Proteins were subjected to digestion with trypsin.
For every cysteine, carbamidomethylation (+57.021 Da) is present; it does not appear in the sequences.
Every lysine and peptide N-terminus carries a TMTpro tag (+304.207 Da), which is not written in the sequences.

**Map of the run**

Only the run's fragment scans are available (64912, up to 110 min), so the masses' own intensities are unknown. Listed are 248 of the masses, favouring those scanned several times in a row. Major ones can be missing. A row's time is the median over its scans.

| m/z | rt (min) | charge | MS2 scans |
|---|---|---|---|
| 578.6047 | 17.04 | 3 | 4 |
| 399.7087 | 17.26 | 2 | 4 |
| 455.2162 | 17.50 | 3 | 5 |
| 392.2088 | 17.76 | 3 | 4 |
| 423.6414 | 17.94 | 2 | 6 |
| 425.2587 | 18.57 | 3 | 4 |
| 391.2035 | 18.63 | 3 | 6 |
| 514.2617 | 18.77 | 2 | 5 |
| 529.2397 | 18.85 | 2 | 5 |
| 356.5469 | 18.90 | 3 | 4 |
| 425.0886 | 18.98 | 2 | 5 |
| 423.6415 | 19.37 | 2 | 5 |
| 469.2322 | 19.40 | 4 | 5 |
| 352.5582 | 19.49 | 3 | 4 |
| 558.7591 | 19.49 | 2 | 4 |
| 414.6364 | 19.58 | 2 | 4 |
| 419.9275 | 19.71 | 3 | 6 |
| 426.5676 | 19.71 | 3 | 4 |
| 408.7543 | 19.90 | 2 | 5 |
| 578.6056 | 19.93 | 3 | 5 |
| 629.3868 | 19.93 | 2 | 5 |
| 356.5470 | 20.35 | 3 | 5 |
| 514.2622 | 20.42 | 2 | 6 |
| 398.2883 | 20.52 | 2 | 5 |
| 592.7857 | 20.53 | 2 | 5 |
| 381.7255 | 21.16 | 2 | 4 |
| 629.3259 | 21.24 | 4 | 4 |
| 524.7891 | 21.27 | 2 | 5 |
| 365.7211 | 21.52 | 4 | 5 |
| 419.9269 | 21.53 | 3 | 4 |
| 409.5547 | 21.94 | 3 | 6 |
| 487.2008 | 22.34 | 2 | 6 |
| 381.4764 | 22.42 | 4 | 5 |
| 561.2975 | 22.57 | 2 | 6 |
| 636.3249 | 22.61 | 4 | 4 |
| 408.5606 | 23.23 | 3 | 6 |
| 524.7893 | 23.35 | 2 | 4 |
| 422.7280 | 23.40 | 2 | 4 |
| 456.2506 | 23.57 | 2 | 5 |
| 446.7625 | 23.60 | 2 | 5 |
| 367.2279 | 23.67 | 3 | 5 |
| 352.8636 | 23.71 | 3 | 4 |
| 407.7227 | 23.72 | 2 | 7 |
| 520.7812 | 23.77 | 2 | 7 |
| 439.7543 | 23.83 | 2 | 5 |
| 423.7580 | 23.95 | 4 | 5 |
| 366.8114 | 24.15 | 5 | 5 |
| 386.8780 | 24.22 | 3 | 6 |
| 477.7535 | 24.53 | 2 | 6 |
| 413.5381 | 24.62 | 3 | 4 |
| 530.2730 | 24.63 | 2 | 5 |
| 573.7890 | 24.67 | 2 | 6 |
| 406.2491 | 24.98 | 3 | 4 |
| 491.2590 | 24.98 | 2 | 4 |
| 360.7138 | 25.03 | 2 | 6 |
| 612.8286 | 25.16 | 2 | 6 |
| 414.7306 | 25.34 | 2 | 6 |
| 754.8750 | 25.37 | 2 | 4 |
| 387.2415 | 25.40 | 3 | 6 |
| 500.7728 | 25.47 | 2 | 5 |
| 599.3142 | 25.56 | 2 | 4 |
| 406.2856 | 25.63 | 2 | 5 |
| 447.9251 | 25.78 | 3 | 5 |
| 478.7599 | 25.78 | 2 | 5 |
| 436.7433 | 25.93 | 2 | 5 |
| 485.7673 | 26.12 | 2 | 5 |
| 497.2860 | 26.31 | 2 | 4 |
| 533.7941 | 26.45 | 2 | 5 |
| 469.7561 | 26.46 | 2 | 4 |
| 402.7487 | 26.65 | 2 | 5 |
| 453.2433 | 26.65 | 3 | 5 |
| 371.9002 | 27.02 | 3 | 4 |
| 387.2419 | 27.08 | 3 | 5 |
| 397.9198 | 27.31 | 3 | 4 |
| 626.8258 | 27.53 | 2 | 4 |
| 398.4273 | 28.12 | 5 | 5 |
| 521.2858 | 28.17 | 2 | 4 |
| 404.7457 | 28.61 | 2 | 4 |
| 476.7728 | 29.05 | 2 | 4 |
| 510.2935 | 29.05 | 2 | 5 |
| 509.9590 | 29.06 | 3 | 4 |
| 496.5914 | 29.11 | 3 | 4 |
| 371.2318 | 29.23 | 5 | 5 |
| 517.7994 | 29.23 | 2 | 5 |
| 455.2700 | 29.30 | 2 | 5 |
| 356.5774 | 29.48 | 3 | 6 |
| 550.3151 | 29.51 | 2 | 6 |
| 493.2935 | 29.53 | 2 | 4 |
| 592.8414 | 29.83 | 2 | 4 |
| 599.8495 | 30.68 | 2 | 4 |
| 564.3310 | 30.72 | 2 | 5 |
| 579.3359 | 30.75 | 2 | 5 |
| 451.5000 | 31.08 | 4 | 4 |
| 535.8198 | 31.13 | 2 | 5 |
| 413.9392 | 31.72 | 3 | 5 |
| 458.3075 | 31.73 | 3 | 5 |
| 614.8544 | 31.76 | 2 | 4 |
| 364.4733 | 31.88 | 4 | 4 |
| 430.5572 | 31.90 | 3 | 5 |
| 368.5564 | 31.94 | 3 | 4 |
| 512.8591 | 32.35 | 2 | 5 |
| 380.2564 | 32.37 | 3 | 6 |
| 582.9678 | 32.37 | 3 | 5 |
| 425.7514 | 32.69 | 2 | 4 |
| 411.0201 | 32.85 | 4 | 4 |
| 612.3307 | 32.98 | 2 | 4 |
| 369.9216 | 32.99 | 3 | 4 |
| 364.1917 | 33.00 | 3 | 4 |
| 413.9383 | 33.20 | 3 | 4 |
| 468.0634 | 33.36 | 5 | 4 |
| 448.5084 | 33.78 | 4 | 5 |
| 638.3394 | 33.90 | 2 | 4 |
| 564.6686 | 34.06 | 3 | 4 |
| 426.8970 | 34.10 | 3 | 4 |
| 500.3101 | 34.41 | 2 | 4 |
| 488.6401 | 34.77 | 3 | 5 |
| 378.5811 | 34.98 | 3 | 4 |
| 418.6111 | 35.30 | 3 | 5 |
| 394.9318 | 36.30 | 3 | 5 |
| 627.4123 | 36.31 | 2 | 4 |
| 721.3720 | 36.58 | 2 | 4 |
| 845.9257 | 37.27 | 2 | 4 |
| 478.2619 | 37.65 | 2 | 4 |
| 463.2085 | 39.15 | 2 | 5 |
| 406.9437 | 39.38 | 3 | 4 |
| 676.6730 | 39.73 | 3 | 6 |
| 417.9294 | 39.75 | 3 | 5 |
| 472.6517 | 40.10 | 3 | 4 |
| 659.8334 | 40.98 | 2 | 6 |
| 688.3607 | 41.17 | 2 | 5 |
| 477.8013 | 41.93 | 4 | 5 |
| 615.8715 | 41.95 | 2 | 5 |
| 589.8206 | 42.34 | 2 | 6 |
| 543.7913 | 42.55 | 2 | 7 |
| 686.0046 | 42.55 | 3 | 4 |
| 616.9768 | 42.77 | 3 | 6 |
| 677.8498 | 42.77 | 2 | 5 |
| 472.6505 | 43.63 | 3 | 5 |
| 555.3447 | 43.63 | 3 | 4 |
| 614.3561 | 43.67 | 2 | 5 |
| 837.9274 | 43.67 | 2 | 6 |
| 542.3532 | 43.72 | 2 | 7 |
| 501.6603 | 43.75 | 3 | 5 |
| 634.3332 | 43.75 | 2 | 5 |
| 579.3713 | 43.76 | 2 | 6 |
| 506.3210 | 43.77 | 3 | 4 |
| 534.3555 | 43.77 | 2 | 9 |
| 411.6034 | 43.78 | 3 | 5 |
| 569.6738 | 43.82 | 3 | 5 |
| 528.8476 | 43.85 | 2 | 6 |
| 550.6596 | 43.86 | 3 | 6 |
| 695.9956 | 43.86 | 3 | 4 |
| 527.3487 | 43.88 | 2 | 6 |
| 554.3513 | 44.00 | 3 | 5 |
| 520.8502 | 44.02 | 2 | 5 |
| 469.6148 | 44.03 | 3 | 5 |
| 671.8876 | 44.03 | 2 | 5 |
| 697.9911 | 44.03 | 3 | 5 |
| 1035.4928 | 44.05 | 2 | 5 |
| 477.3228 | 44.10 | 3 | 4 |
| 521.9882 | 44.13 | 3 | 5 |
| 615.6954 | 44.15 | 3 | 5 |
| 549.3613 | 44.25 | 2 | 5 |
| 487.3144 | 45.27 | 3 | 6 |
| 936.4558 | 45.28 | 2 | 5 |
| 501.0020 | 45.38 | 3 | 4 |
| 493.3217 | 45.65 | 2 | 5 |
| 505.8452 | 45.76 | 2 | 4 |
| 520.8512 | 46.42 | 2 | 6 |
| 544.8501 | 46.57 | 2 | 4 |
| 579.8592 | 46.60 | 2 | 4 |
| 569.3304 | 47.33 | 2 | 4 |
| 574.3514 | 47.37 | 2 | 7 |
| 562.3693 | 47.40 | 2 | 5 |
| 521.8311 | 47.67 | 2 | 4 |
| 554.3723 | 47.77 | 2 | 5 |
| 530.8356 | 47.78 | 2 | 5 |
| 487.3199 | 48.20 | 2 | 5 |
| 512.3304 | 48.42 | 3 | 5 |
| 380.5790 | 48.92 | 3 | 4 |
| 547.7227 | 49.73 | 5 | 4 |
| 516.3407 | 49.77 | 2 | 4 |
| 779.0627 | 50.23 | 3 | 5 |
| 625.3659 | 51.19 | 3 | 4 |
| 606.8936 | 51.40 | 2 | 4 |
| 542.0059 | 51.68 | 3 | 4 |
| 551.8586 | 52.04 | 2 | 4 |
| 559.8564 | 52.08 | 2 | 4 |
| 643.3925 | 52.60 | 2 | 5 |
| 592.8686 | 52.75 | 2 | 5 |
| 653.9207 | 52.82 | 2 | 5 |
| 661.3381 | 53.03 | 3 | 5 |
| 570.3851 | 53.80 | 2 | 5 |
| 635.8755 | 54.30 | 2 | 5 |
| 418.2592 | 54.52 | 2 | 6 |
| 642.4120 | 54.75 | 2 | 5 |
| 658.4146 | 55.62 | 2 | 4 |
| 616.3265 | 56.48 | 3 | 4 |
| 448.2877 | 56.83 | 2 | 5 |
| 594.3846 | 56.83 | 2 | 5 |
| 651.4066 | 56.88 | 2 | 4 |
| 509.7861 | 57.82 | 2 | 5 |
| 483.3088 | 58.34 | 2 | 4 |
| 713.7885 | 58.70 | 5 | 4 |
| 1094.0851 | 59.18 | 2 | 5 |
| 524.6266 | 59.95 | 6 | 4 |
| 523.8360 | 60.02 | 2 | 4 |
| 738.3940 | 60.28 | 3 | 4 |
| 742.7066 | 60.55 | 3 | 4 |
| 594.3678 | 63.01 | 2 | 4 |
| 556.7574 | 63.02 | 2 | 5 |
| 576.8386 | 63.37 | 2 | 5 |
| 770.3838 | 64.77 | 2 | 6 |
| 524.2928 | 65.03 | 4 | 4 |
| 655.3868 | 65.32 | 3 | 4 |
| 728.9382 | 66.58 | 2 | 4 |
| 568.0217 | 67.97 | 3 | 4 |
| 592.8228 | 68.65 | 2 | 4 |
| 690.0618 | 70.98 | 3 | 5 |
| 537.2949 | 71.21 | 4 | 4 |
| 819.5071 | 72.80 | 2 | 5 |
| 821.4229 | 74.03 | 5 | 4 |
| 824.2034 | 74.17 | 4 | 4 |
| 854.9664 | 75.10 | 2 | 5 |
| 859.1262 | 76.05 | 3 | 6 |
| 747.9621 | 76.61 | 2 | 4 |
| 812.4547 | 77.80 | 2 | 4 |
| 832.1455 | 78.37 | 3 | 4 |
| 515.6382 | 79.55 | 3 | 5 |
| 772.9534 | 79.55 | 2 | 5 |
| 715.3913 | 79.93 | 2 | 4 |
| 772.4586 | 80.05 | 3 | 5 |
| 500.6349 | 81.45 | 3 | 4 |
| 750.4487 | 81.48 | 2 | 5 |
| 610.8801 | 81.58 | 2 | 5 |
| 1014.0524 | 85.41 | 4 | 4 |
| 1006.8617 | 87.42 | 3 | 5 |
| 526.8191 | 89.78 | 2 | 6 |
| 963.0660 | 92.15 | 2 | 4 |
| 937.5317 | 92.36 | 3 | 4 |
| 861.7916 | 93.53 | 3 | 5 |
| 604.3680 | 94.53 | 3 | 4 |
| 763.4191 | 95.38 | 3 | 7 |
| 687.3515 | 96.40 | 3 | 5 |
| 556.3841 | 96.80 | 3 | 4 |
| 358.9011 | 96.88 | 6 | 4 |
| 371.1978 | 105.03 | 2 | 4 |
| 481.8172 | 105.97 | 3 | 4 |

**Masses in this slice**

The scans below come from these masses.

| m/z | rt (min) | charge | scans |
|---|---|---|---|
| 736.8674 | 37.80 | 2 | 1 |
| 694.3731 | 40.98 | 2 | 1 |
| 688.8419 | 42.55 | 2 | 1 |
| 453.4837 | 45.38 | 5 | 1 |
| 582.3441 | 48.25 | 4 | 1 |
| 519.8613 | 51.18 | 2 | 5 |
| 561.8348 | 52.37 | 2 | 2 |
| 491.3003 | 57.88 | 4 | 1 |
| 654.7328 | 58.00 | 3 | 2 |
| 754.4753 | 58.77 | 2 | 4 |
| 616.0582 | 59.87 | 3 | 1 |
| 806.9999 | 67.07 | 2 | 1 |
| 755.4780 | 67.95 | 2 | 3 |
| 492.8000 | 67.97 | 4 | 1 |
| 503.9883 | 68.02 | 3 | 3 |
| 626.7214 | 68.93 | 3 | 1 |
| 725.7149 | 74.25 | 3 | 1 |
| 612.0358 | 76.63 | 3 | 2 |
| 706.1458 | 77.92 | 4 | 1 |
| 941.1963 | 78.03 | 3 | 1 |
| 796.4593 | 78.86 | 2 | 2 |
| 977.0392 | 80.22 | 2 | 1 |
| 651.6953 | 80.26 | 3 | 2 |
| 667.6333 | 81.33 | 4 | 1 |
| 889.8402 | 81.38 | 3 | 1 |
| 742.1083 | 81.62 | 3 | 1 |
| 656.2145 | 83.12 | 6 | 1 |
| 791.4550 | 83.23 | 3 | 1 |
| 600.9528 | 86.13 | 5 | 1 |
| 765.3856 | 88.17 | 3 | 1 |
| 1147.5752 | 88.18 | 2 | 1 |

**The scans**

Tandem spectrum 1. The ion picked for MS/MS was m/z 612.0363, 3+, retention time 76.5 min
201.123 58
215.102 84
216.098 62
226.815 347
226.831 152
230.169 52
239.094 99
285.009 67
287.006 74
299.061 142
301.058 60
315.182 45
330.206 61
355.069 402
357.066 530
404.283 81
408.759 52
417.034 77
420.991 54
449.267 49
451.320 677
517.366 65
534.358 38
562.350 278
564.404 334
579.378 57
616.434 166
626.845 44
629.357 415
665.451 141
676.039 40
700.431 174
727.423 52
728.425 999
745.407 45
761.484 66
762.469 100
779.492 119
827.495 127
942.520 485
Proposed sequence: VE(-h2o)GGVVDLNTLK
Confidence: 85%
Not ruled out: none close
Assignments: 728.425 -> b5; 451.320 -> y1; 942.520 -> b7; 629.357 -> b4; 564.404 -> y2; 700.431 -> a5; 665.451 -> y3; 827.495 -> b6; 779.492 -> y4; 762.469 -> y4-17; 215.102 -> VD internal; 404.283 -> b1; 761.484 -> y4-18; 216.098 -> NT internal

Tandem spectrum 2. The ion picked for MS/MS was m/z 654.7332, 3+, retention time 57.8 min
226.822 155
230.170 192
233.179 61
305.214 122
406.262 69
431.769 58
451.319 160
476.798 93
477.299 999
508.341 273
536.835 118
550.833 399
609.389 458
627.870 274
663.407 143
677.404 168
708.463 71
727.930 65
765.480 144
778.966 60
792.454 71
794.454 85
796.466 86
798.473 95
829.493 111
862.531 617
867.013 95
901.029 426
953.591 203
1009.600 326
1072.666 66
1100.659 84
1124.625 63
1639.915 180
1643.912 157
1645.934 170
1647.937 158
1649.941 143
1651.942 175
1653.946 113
Proposed sequence: TKDFPGVTGK
Confidence: 99%
Not ruled out: none close
Assignments: 477.299 -> b3(2+); 862.531 -> y6; 609.389 -> y3; 550.833 -> b4(2+); 1009.600 -> y7; 627.870 -> b6(2+); 508.341 -> y2; 953.591 -> b3; 677.404 -> b7(2+); 451.319 -> y1; 765.480 -> y5; 305.214 -> intact tag; 1100.659 -> b4; 708.463 -> y4; 792.454 -> KDFP internal; 406.262 -> b1; 1072.666 -> a4; 727.930 -> b8(2+); 1124.625 -> y8; 778.966 -> y9(2+); 431.769 -> y6(2+)

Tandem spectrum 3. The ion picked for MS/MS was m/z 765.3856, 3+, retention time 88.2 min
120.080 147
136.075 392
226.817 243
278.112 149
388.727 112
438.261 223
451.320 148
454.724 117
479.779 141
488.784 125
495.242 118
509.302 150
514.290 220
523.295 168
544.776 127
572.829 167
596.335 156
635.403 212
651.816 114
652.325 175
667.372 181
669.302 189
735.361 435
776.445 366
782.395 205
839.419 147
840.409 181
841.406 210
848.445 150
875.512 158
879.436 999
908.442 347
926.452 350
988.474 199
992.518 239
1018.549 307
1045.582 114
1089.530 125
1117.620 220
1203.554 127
Proposed sequence: GFSADGSYNVIPIFEMSR
Confidence: 99%
Not ruled out: none close
Assignments: 879.436 -> y7; 136.075 -> immonium Y; 926.452 -> b7; 908.442 -> b7-18; 992.518 -> y8; 782.395 -> b5; 669.302 -> y5; 667.372 -> b4; 596.335 -> b3; 509.302 -> b2; 278.112 -> YN internal; 120.080 -> immonium F; 839.419 -> b6; 1203.554 -> b9

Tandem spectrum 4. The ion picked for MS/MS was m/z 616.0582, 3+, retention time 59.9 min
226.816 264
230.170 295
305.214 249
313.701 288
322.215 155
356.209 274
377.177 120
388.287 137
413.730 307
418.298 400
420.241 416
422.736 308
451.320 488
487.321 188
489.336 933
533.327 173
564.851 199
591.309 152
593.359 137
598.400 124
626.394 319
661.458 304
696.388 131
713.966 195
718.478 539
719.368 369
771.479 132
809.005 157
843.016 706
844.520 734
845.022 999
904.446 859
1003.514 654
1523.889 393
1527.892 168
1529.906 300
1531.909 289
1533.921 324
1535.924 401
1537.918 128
Proposed sequence: DLYKGPIK
Confidence: 99%
Not ruled out: none close
Assignments: 718.478 -> y4; 451.320 -> y1; 420.241 -> b1; 661.458 -> y3; 305.214 -> intact tag; 564.851 -> b4(2+); 713.966 -> y7(2+); 533.327 -> b2; 593.359 -> b5(2+); 696.388 -> b3

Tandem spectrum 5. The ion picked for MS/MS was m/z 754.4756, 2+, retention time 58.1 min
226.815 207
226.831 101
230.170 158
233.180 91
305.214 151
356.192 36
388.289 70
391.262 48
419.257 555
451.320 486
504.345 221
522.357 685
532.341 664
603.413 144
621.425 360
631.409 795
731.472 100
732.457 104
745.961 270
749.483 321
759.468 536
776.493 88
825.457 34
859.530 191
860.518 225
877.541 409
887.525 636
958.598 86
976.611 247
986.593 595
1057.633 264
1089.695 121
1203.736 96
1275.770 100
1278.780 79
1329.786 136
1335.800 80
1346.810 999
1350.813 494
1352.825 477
Proposed sequence: NLVQQVAK
Confidence: 99%
Not ruled out: none close
Assignments: 631.409 -> b3; 522.357 -> y2; 532.341 -> b2; 887.525 -> b5; 986.593 -> b6; 419.257 -> b1; 759.468 -> b4; 451.320 -> y1; 877.541 -> y5; 621.425 -> y3; 749.483 -> y4; 745.961 -> precursor-17(2+); 1057.633 -> b7; 976.611 -> y6; 860.518 -> y5-17; 504.345 -> a2; 859.530 -> a5; 305.214 -> intact tag; 603.413 -> a3; 1089.695 -> y7; 732.457 -> y4-17; 731.472 -> y4-18; 958.598 -> a6; 391.262 -> a1; 356.192 -> VQQ internal

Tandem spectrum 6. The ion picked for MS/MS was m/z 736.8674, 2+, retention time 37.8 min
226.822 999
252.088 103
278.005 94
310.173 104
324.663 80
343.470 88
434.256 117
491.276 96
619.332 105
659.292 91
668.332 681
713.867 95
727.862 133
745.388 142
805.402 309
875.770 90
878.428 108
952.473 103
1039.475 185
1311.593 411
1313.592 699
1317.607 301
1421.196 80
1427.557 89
Proposed sequence: EGQADFASTSR
Confidence: 99%
Not ruled out: none close
Assignments: 668.332 -> y6; 805.402 -> b5; 1039.475 -> y10; 727.862 -> precursor-18(2+); 434.256 -> b1; 619.332 -> b3; 952.473 -> b6; 491.276 -> b2

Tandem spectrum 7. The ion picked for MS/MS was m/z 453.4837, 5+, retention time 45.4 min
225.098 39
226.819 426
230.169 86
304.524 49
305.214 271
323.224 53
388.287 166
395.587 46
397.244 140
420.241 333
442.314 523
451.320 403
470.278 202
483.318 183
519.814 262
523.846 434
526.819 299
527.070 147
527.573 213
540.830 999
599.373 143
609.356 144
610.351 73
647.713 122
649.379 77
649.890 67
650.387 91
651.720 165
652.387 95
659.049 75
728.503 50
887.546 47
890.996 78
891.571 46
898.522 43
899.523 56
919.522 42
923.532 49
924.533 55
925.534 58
Proposed sequence: DLKDHYKK
Confidence: 99%
Not ruled out: none close
Assignments: 540.830 -> b4(2+); 442.314 -> y2(2+); 523.846 -> y3(2+); 451.320 -> y1; 420.241 -> b1; 305.214 -> intact tag; 483.318 -> b3(2+); 609.356 -> b5(2+); 650.387 -> y5(2+) M+1; 649.890 -> y5(2+); 898.522 -> b7-17(2+)

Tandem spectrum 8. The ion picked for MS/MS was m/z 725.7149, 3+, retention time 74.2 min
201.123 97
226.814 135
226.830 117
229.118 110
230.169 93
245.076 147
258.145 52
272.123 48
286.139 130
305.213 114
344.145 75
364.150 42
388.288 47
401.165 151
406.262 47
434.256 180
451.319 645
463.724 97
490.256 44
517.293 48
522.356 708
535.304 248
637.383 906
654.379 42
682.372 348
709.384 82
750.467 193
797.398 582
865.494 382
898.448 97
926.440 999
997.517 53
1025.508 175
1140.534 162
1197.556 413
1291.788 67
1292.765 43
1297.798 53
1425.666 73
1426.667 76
Proposed sequence: ETFDEVDGIDIDAK
Confidence: 99%
Not ruled out: none close
Assignments: 926.440 -> b5; 637.383 -> y3; 522.356 -> y2; 451.319 -> y1; 797.398 -> b4; 1197.556 -> b8; 865.494 -> y5; 682.372 -> b3; 535.304 -> b2; 750.467 -> y4; 434.256 -> b1; 1025.508 -> b6; 1140.534 -> b7; 401.165 -> EVDG internal; 245.076 -> DE internal; 286.139 -> DGI internal; 305.213 -> intact tag; 229.118 -> EV internal; 898.448 -> a5; 201.123 -> EV-28 internal; 1426.667 -> b10 M+1; 344.145 -> DEV internal; 1425.666 -> b10; 997.517 -> a6; 517.293 -> b2-18; 272.123 -> VDG internal; 406.262 -> a1; 364.150 -> TFD internal; 654.379 -> a3

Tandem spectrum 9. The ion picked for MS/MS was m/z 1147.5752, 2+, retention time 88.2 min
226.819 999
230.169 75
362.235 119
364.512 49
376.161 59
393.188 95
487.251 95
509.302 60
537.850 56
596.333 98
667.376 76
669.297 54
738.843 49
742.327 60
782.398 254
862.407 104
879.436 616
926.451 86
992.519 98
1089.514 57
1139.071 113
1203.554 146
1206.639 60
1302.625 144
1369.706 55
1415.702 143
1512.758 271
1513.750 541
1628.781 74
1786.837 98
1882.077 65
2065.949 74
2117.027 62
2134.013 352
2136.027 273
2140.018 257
Same neutral mass as scan 3, at another charge and at about the same time. Shared peaks include that scan's b3, b4, b5, b7, b9, y5, y7 and y8.
Proposed sequence: GFSADGSYNVIPIFEMSR
Confidence: 99%
Not ruled out: none close
Assignments: 879.436 -> y7; 1512.758 -> b12; 782.398 -> b5; 1203.554 -> b9; 1302.625 -> b10; 1415.702 -> b11; 362.235 -> b1; 862.407 -> y7-17; 992.519 -> y8; 596.333 -> b3; 487.251 -> PIFE internal; 393.188 -> y3; 926.451 -> b7; 667.376 -> b4; 509.302 -> b2; 376.161 -> y3-17; 1089.514 -> b8; 669.297 -> y5

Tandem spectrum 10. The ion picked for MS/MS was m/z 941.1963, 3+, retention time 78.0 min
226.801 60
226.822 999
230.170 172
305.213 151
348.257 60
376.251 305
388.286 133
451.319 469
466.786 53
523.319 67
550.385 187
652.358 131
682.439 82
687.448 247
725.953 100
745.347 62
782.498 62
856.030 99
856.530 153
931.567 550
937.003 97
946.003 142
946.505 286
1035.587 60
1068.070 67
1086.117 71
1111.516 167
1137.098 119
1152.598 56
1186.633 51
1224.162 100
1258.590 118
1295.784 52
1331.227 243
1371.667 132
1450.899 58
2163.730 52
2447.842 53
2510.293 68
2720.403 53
Proposed sequence: AFETGADDFISKPFHVK
Confidence: 99%
Not ruled out: none close
Assignments: 931.567 -> y5; 451.319 -> y1; 376.251 -> b1; 946.505 -> b12(2+) M+1; 687.448 -> y3; 550.385 -> y2; 1111.516 -> b8; 856.530 -> y9(2+) M+1; 305.213 -> intact tag; 946.003 -> b12(2+); 1371.667 -> b10; 652.358 -> b3; 1258.590 -> b9; 725.953 -> y7(2+); 856.030 -> y9(2+); 937.003 -> b12-18(2+); 682.439 -> y6(2+); 1068.070 -> b14(2+); 523.319 -> b2; 782.498 -> y8(2+); 348.257 -> a1; 1450.899 -> y7

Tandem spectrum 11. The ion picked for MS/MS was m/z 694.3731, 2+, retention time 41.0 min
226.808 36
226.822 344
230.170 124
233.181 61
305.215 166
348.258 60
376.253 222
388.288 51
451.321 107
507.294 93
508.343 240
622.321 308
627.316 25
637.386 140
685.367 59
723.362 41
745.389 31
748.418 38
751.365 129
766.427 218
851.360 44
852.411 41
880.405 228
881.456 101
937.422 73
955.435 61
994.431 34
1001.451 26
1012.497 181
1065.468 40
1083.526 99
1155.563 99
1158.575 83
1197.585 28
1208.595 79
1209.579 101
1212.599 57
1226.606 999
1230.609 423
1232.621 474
Proposed sequence: AMDEQ(deam)GK
Confidence: 99%
Not ruled out: none close
Assignments: 622.321 -> b3; 508.343 -> y2; 880.405 -> b5; 376.253 -> b1; 766.427 -> y4; 1012.497 -> y6; 305.215 -> intact tag; 637.386 -> y3; 751.365 -> b4; 451.321 -> y1; 881.456 -> y5; 507.294 -> b2; 937.422 -> b6; 348.258 -> a1; 685.367 -> precursor-18(2+); 852.411 -> a5; 748.418 -> y4-18

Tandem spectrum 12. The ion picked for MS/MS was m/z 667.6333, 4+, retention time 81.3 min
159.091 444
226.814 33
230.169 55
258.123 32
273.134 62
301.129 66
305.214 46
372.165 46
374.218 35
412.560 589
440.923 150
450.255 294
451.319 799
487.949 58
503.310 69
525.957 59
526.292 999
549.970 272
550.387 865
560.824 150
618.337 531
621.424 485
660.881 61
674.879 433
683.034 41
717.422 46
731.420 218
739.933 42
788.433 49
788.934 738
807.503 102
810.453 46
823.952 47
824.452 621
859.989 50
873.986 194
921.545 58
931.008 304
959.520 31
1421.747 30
Proposed sequence: KMHDDLIDAVNWAVK
Confidence: 99%
Not ruled out: none close
Assignments: 526.292 -> b8(3+); 550.387 -> y2; 451.319 -> y1; 788.934 -> b8(2+); 824.452 -> b9(2+); 412.560 -> b5(3+); 618.337 -> b5(2+); 621.424 -> y3; 159.091 -> immonium W; 674.879 -> b6(2+); 931.008 -> b11(2+); 450.255 -> b6(3+); 549.970 -> b9(3+); 731.420 -> b7(2+); 873.986 -> b10(2+); 560.824 -> b4(2+); 807.503 -> y4; 503.310 -> b3(2+); 301.129 -> NW internal; 273.134 -> NW-28 internal; 921.545 -> y5; 487.949 -> b7(3+); 305.214 -> intact tag; 372.165 -> NWA internal; 683.034 -> b12(3+); 374.218 -> b4(3+); 258.123 -> WA internal

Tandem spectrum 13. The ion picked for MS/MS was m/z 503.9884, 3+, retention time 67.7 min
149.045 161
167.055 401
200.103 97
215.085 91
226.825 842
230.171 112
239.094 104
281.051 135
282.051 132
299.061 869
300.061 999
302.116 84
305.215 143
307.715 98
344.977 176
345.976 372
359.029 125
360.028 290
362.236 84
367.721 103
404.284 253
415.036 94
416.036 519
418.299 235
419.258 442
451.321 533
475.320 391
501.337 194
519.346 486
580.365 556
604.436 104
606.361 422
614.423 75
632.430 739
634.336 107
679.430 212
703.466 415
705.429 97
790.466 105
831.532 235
Proposed sequence: LTLAQVEK
Confidence: 99%
Not ruled out: none close
Assignments: 632.430 -> b3; 580.365 -> y2; 451.321 -> y1; 519.346 -> b2; 703.466 -> b4; 418.299 -> b1; 831.532 -> b5; 679.430 -> y3; 501.337 -> b2-18; 305.215 -> intact tag; 790.466 -> y4-17; 604.436 -> a3; 614.423 -> b3-18

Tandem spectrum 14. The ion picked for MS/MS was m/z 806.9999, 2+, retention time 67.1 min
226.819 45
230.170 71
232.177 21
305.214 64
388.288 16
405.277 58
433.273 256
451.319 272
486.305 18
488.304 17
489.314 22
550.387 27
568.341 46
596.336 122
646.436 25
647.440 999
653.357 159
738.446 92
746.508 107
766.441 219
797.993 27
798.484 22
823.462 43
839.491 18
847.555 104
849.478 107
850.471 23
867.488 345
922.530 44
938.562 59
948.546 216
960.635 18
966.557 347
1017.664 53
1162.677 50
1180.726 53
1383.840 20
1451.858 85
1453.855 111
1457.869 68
Proposed sequence: QYGITVPVK
Confidence: 99%
Not ruled out: none close
Assignments: 647.440 -> y3; 966.557 -> b6; 867.488 -> b5; 451.319 -> y1; 433.273 -> b1; 766.441 -> b4; 948.546 -> b6-18; 653.357 -> b3; 596.336 -> b2; 746.508 -> y4; 849.478 -> b5-18; 847.555 -> y5; 738.446 -> a4; 305.214 -> intact tag; 938.562 -> a6; 405.277 -> a1; 1017.664 -> y7; 1180.726 -> y8; 1162.677 -> b8; 568.341 -> a2; 550.387 -> y2; 797.993 -> precursor-18(2+); 798.484 -> precursor-17(2+); 960.635 -> y6; 839.491 -> a5

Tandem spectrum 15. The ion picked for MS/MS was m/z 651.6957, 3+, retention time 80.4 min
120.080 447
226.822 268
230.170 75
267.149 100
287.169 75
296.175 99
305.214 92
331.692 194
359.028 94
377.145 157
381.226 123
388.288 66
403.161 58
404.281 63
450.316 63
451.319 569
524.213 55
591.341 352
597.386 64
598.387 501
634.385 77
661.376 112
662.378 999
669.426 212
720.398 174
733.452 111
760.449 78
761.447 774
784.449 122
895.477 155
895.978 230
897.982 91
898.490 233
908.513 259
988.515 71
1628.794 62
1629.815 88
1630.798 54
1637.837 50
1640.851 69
Proposed sequence: GTQAVFFNDAFK
Confidence: 99%
Not ruled out: none close
Assignments: 662.378 -> b4; 761.447 -> b5; 451.319 -> y1; 598.387 -> y2; 120.080 -> immonium F; 591.341 -> b3; 908.513 -> b6; 898.490 -> y5; 669.426 -> y3; 377.145 -> FND internal; 784.449 -> y4; 733.452 -> a5; 305.214 -> intact tag; 634.385 -> a4; 524.213 -> FFND internal

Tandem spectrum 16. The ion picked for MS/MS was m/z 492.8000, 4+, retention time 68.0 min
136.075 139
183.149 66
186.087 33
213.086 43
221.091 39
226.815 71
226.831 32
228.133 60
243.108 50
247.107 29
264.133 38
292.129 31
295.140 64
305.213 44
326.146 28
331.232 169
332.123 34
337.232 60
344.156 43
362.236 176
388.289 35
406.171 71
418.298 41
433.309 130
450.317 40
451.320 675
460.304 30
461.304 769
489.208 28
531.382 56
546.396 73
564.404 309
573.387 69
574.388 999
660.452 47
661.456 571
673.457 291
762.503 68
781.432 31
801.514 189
Proposed sequence: GVIVQYGGQTPLK
Confidence: 99%
Not ruled out: none close
Assignments: 574.388 -> b3; 461.304 -> b2; 451.320 -> y1; 661.456 -> y3; 564.404 -> y2; 673.457 -> b4; 801.514 -> b5; 362.236 -> b1; 331.232 -> y3(2+); 136.075 -> immonium Y; 433.309 -> a2; 546.396 -> a3; 406.171 -> QYGG internal; 762.503 -> y4; 228.133 -> VQ internal; 243.108 -> GGQ internal; 305.213 -> intact tag; 344.156 -> GGQT internal; 221.091 -> YG internal; 264.133 -> QY-28 internal; 186.087 -> GQ internal; 292.129 -> QY internal

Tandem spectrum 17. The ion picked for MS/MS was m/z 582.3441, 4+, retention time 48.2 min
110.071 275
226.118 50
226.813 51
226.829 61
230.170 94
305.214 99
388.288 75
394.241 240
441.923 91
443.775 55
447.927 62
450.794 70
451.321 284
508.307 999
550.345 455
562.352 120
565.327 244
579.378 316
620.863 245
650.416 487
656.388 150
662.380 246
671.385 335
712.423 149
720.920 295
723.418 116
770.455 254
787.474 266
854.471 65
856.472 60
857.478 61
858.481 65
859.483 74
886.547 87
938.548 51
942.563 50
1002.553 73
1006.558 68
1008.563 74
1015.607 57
Proposed sequence: YKDPQTVVHAQK
Confidence: 90%
Not ruled out: none close
Assignments: 508.307 -> b3(2+); 650.416 -> y3; 671.385 -> b6(2+); 579.378 -> y2; 720.920 -> b7(2+); 451.321 -> y1; 110.071 -> immonium H; 787.474 -> y4; 770.455 -> b8(2+); 662.380 -> b6-18(2+); 620.863 -> b5(2+); 394.241 -> y4(2+); 656.388 -> y9(2+); 562.352 -> y2-17; 305.214 -> intact tag; 886.547 -> y5; 450.794 -> b2(2+); 1015.607 -> b3; 443.775 -> y5(2+); 226.118 -> PQ internal

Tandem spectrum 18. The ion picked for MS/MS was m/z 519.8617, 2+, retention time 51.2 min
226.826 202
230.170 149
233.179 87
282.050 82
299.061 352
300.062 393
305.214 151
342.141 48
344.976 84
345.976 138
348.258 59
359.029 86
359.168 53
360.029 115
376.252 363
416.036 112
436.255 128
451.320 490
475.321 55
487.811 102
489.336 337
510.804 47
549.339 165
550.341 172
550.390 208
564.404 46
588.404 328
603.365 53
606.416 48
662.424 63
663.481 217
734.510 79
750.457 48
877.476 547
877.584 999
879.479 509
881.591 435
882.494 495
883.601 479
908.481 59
Proposed sequence: no reliable match

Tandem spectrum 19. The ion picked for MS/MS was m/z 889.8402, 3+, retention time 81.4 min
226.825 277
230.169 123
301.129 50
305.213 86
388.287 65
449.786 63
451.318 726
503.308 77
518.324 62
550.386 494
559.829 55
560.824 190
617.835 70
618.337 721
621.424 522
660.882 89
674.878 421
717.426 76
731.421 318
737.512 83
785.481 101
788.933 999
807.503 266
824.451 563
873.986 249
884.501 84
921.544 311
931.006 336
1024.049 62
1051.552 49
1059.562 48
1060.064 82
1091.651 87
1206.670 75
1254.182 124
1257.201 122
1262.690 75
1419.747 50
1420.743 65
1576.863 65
The same neutral mass as scan 12, in a different charge state and at about the same time. Shared peaks include that scan's b9(2+), b10(2+), b11(2+), y1, y2, y3, y4 and y5.
Proposed sequence: KMHDDLIDAVNWAVK
Confidence: 99%
Not ruled out: none close
Assignments: 788.933 -> b8(2+); 451.318 -> y1; 618.337 -> b5(2+); 824.451 -> b9(2+); 621.424 -> y3; 550.386 -> y2; 674.878 -> b6(2+); 931.006 -> b11(2+); 731.421 -> b7(2+); 921.544 -> y5; 807.503 -> y4; 873.986 -> b10(2+); 560.824 -> b4(2+); 1091.651 -> y7; 305.213 -> intact tag; 737.512 -> b1; 1060.064 -> b13(2+) M+1; 503.308 -> b3(2+); 1206.670 -> y8; 1576.863 -> b8; 1024.049 -> b12(2+); 301.129 -> NW internal; 1059.562 -> b13(2+)

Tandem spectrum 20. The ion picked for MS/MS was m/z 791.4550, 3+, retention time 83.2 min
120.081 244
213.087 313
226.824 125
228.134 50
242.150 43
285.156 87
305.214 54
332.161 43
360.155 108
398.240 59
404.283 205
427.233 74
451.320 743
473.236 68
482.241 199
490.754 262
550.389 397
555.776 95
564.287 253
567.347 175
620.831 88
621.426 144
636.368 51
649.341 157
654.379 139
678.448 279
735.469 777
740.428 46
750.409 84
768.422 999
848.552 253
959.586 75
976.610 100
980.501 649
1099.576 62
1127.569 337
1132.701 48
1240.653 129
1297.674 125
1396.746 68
Proposed sequence: VYSNPDFIGVQLGGAVK
Confidence: 99%
Not ruled out: none close
Assignments: 768.422 -> b4; 735.469 -> y5; 451.320 -> y1; 980.501 -> b6; 550.389 -> y2; 1127.569 -> b7; 213.087 -> PD internal; 678.448 -> y4; 848.552 -> y6; 120.081 -> immonium F; 404.283 -> b1; 567.347 -> b2; 621.426 -> y3; 654.379 -> b3; 1240.653 -> b8; 1297.674 -> b9; 360.155 -> PDF internal; 976.610 -> y7; 285.156 -> GVQ internal; 750.409 -> b4-18; 959.586 -> y7-17; 1396.746 -> b10; 473.236 -> PDFI internal; 1099.576 -> a7; 398.240 -> IGVQ internal; 305.214 -> intact tag; 636.368 -> b3-18; 228.134 -> VQ internal; 1132.701 -> y9; 740.428 -> a4; 242.150 -> QL internal

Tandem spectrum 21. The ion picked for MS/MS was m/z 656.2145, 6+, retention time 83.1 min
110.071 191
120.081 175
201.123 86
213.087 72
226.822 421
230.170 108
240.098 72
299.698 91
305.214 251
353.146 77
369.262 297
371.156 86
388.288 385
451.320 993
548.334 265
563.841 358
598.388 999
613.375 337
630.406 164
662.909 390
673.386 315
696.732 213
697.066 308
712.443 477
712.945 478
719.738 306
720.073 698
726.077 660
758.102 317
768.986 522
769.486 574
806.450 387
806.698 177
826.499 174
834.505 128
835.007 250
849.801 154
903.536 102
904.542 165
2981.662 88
Proposed sequence: KPYEVVVLMHPDASLEEQKDLFK
Confidence: 99%
Not ruled out: none close
Assignments: 598.388 -> y2; 451.320 -> y1; 769.486 -> b8(2+) M+1; 768.986 -> b8(2+); 712.945 -> b7(2+) M+1; 712.443 -> b7(2+); 662.909 -> b6(2+); 806.450 -> b16(3+); 563.841 -> b4(2+); 613.375 -> b5(2+); 697.066 -> b13(3+) M+1; 369.262 -> b1(2+); 548.334 -> KD internal; 305.214 -> intact tag; 835.007 -> b9(2+) M+1; 696.732 -> b13(3+); 110.071 -> immonium H; 120.081 -> immonium F; 826.499 -> y4; 834.505 -> b9(2+); 299.698 -> y2(2+); 371.156 -> PDAS internal; 201.123 -> SL internal; 213.087 -> PD internal

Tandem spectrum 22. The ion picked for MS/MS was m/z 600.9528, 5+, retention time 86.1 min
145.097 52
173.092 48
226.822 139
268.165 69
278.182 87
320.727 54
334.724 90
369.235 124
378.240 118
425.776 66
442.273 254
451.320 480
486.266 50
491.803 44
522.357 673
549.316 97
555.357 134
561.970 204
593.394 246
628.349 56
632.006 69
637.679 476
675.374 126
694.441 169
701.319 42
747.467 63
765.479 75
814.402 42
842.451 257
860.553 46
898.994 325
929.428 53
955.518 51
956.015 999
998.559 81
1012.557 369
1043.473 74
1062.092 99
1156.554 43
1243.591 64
Proposed sequence: HIISINDLSRDDLNLVLATAAK
Confidence: 99%
Not ruled out: none close
Assignments: 956.015 -> b14(2+); 522.357 -> y2; 451.320 -> y1; 637.679 -> b14(3+); 1012.557 -> b15(2+); 898.994 -> b13(2+); 842.451 -> b12(2+); 442.273 -> b1; 593.394 -> y3; 561.970 -> b12(3+); 694.441 -> y4; 555.357 -> b2; 675.374 -> b15(3+); 369.235 -> b4-18(2+); 378.240 -> b4(2+); 1062.092 -> b16(2+); 549.316 -> b7(2+); 334.724 -> b3(2+); 278.182 -> b2(2+); 765.479 -> y5; 425.776 -> b5-18(2+); 747.467 -> y5-18; 145.097 -> AT-28 internal; 173.092 -> AT internal; 860.553 -> y6-18; 491.803 -> b6(2+)

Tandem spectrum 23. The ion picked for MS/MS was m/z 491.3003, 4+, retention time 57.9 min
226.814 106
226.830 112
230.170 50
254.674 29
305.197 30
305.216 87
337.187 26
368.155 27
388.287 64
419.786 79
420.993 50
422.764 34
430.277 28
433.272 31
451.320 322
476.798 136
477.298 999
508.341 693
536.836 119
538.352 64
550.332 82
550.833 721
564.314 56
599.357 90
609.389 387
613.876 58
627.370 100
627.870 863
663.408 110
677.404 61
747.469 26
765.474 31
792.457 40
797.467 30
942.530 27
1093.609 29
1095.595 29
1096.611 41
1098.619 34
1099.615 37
Same neutral mass as scan 2, at another charge and at about the same time. The peaks in common include scan 2's b3(2+), b4(2+), b6(2+), b7(2+), y1, y2, y3 and y5.
Proposed sequence: TKDFPGVTGK
Confidence: 99%
Not ruled out: none close
Assignments: 477.298 -> b3(2+); 627.870 -> b6(2+); 550.833 -> b4(2+); 508.341 -> y2; 609.389 -> y3; 451.320 -> y1; 599.357 -> b5(2+); 305.216 -> intact tag; 419.786 -> b2(2+); 677.404 -> b7(2+); 792.457 -> KDFP internal; 422.764 -> y6-18(2+); 765.474 -> y5; 305.197 -> y3(2+); 254.674 -> y2(2+); 747.469 -> y5-18

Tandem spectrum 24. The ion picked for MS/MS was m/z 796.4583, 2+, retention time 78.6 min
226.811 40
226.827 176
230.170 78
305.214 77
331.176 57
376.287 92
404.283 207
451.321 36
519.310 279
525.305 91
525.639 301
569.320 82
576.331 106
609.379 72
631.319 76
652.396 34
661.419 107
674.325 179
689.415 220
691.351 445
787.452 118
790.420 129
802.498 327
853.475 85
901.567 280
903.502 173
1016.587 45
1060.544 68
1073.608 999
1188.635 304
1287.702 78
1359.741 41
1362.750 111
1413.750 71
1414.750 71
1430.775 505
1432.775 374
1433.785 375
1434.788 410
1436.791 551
Proposed sequence: VDGILVPGGFGTR
Confidence: 99%
Not ruled out: none close
Assignments: 1073.608 -> y11; 691.351 -> y7; 802.498 -> b5; 1188.635 -> y12; 901.567 -> b6; 519.310 -> b2; 689.415 -> b4; 404.283 -> b1; 674.325 -> y7-17; 903.502 -> y9; 790.420 -> y8; 787.452 -> precursor-18(2+); 661.419 -> a4; 576.331 -> b3; 376.287 -> a1; 305.214 -> intact tag; 1016.587 -> y10

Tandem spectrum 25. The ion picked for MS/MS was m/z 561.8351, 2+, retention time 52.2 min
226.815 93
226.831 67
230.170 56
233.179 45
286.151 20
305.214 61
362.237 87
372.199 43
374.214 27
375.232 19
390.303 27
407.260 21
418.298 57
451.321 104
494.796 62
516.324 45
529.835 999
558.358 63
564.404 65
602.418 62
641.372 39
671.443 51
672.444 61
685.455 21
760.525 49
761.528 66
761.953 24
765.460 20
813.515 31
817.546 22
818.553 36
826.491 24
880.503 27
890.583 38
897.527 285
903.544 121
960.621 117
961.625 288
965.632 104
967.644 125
Proposed sequence: LLAM(ox)AGAR
Confidence: 90%
Not ruled out: none close
Assignments: 529.835 -> precursor-64(2+); 602.418 -> b3; 305.214 -> intact tag; 418.298 -> b1; 641.372 -> y7-64; 813.515 -> b6-64; 374.214 -> y4; 390.303 -> a1; 685.455 -> b4-64; 286.151 -> y3-17

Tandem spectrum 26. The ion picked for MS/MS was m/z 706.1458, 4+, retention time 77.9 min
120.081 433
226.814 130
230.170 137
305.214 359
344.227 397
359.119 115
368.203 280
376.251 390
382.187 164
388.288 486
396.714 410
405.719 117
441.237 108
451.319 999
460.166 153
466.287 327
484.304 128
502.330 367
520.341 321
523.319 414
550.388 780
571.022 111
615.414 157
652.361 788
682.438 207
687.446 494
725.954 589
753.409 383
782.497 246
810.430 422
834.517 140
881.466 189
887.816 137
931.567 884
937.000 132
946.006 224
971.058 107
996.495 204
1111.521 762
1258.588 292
The same neutral mass as scan 10, in a different charge state and at about the same time. Shared peaks include scan 10's b12(2+), y1, y2, y3, y5, y6(2+), y7(2+) and y8(2+).
Proposed sequence: AFETGADDFISKPFHVK
Confidence: 99%
Not ruled out: none close
Assignments: 451.319 -> y1; 931.567 -> y5; 652.361 -> b3; 550.388 -> y2; 1111.521 -> b8; 725.954 -> y7(2+); 687.446 -> y3; 120.081 -> immonium F; 810.430 -> b5; 523.319 -> b2; 344.227 -> y3(2+); 376.251 -> b1; 753.409 -> b4; 502.330 -> SK-18 internal; 305.214 -> intact tag; 466.287 -> y5(2+); 520.341 -> SK internal; 1258.588 -> b9; 782.497 -> y8(2+); 946.006 -> b12(2+); 682.438 -> y6(2+); 996.495 -> b7; 881.466 -> b6; 382.187 -> PFH internal; 834.517 -> y4; 937.000 -> b12-18(2+); 484.304 -> y7(3+); 359.119 -> GADD internal; 571.022 -> y9(3+); 971.058 -> y11(2+)

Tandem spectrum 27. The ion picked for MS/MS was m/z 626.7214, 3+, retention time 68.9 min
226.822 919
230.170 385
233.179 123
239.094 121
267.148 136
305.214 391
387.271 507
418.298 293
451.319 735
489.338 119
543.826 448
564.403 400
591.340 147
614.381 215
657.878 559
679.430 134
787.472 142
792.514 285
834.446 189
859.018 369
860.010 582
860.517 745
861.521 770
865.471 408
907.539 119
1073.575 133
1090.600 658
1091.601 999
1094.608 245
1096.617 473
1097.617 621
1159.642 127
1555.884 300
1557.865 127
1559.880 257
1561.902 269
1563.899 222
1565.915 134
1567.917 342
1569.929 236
Proposed sequence: SFKDLDLK
Confidence: 99%
Not ruled out: none close
Assignments: 451.319 -> y1; 657.878 -> b6(2+); 543.826 -> b4(2+); 564.403 -> y2; 305.214 -> intact tag; 792.514 -> y4; 679.430 -> y3; 907.539 -> y5

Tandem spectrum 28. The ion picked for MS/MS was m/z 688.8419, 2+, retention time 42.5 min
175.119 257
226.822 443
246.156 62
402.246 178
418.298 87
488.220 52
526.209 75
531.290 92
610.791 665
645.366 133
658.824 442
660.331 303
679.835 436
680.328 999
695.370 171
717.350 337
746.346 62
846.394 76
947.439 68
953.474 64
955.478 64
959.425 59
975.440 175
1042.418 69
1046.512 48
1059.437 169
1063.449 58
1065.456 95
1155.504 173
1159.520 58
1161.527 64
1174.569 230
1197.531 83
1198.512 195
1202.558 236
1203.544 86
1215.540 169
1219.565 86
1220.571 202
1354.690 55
Proposed sequence: none found

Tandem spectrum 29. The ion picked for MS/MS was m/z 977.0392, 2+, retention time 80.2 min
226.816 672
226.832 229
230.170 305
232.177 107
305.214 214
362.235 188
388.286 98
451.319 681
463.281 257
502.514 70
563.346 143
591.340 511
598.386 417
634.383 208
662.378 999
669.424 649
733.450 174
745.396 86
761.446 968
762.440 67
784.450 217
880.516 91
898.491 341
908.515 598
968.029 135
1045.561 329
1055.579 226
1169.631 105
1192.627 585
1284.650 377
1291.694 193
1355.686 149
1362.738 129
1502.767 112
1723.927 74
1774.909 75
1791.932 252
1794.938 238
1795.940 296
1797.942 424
The same neutral mass as scan 15, at another charge and at about the same time. The peaks in common include scan 15's b4, b5, b6, y1, y2, y3, y4 and y5.
Proposed sequence: GTQAVFFNDAFK
Confidence: 99%
Not ruled out: none close
Assignments: 662.378 -> b4; 761.446 -> b5; 451.319 -> y1; 669.424 -> y3; 908.515 -> b6; 1192.627 -> y7; 591.340 -> b3; 598.386 -> y2; 1284.650 -> b9; 898.491 -> y5; 1045.561 -> y6; 463.281 -> b2; 1055.579 -> b7; 784.450 -> y4; 305.214 -> intact tag; 634.383 -> a4; 1291.694 -> y8; 362.235 -> b1; 733.450 -> a5; 1355.686 -> b10; 563.346 -> a3; 968.029 -> precursor-18(2+); 1362.738 -> y9; 1502.767 -> b11; 1169.631 -> b8; 880.516 -> a6

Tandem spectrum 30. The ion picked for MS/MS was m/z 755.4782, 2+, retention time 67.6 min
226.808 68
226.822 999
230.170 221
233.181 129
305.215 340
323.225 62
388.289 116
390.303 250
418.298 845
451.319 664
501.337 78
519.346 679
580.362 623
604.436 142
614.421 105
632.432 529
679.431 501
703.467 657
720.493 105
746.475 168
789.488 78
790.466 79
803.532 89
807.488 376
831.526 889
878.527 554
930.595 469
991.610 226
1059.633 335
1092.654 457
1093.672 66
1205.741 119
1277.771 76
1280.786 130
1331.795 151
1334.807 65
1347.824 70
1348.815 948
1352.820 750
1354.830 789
The same neutral mass as scan 13, in a different charge state and at about the same time. Shared peaks include that scan's b1, b2, b3, b4, b5, y1, y2 and y3.
Proposed sequence: LTLAQVEK
Confidence: 99%
Not ruled out: none close
Assignments: 831.526 -> b5; 418.298 -> b1; 519.346 -> b2; 451.319 -> y1; 703.467 -> b4; 580.362 -> y2; 878.527 -> y5; 632.432 -> b3; 679.431 -> y3; 930.595 -> b6; 1092.654 -> y7; 807.488 -> y4; 305.215 -> intact tag; 1059.633 -> b7; 390.303 -> a1; 991.610 -> y6; 746.475 -> precursor-18(2+); 604.436 -> a3; 614.421 -> b3-18; 803.532 -> a5; 790.466 -> y4-17; 501.337 -> b2-18

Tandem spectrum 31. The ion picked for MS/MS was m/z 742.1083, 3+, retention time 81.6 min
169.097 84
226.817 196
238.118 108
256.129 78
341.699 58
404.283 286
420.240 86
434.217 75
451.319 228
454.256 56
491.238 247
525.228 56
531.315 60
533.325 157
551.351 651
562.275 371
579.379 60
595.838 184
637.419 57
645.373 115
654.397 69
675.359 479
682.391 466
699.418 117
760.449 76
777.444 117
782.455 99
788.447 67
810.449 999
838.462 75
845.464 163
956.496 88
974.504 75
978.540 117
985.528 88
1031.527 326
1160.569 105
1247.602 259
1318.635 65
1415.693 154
Proposed sequence: RGVTTIEEVLNASVK
Confidence: 90%
Not ruled out: none close
Assignments: 451.319 -> y1; 595.838 -> b8(2+); 645.373 -> b9(2+); 531.315 -> b7(2+); 637.419 -> y3

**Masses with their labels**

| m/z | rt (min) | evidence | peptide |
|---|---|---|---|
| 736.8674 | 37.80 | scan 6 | EGQADFASTSR |
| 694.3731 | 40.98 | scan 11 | AMDEQ(deam)GK |
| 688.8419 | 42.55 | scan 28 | unlabelled |
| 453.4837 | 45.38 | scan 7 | DLKDHYKK |
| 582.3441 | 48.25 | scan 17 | YKDPQTVVHAQK |
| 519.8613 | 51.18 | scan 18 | unlabelled |
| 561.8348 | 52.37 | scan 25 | LLAM(ox)AGAR |
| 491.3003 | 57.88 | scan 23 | TKDFPGVTGK |
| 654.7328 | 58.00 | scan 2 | TKDFPGVTGK |
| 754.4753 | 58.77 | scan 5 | NLVQQVAK |
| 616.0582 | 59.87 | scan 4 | DLYKGPIK |
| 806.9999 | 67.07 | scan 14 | QYGITVPVK |
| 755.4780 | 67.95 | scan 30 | LTLAQVEK |
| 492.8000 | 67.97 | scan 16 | GVIVQYGGQTPLK |
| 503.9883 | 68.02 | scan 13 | LTLAQVEK |
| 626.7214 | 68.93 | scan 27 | SFKDLDLK |
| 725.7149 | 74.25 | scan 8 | ETFDEVDGIDIDAK |
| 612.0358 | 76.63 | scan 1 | VE(-h2o)GGVVDLNTLK |
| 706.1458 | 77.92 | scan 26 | AFETGADDFISKPFHVK |
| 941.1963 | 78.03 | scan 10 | AFETGADDFISKPFHVK |
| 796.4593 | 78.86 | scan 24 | VDGILVPGGFGTR |
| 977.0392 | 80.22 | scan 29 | GTQAVFFNDAFK |
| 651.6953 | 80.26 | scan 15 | GTQAVFFNDAFK |
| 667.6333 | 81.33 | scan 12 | KMHDDLIDAVNWAVK |
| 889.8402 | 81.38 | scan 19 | KMHDDLIDAVNWAVK |
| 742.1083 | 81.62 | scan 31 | RGVTTIEEVLNASVK |
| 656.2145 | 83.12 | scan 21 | KPYEVVVLMHPDASLEEQKDLFK |
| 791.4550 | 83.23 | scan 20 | VYSNPDFIGVQLGGAVK |
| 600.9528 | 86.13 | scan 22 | HIISINDLSRDDLNLVLATAAK |
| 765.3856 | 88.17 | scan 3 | GFSADGSYNVIPIFEMSR |
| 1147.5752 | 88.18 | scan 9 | GFSADGSYNVIPIFEMSR |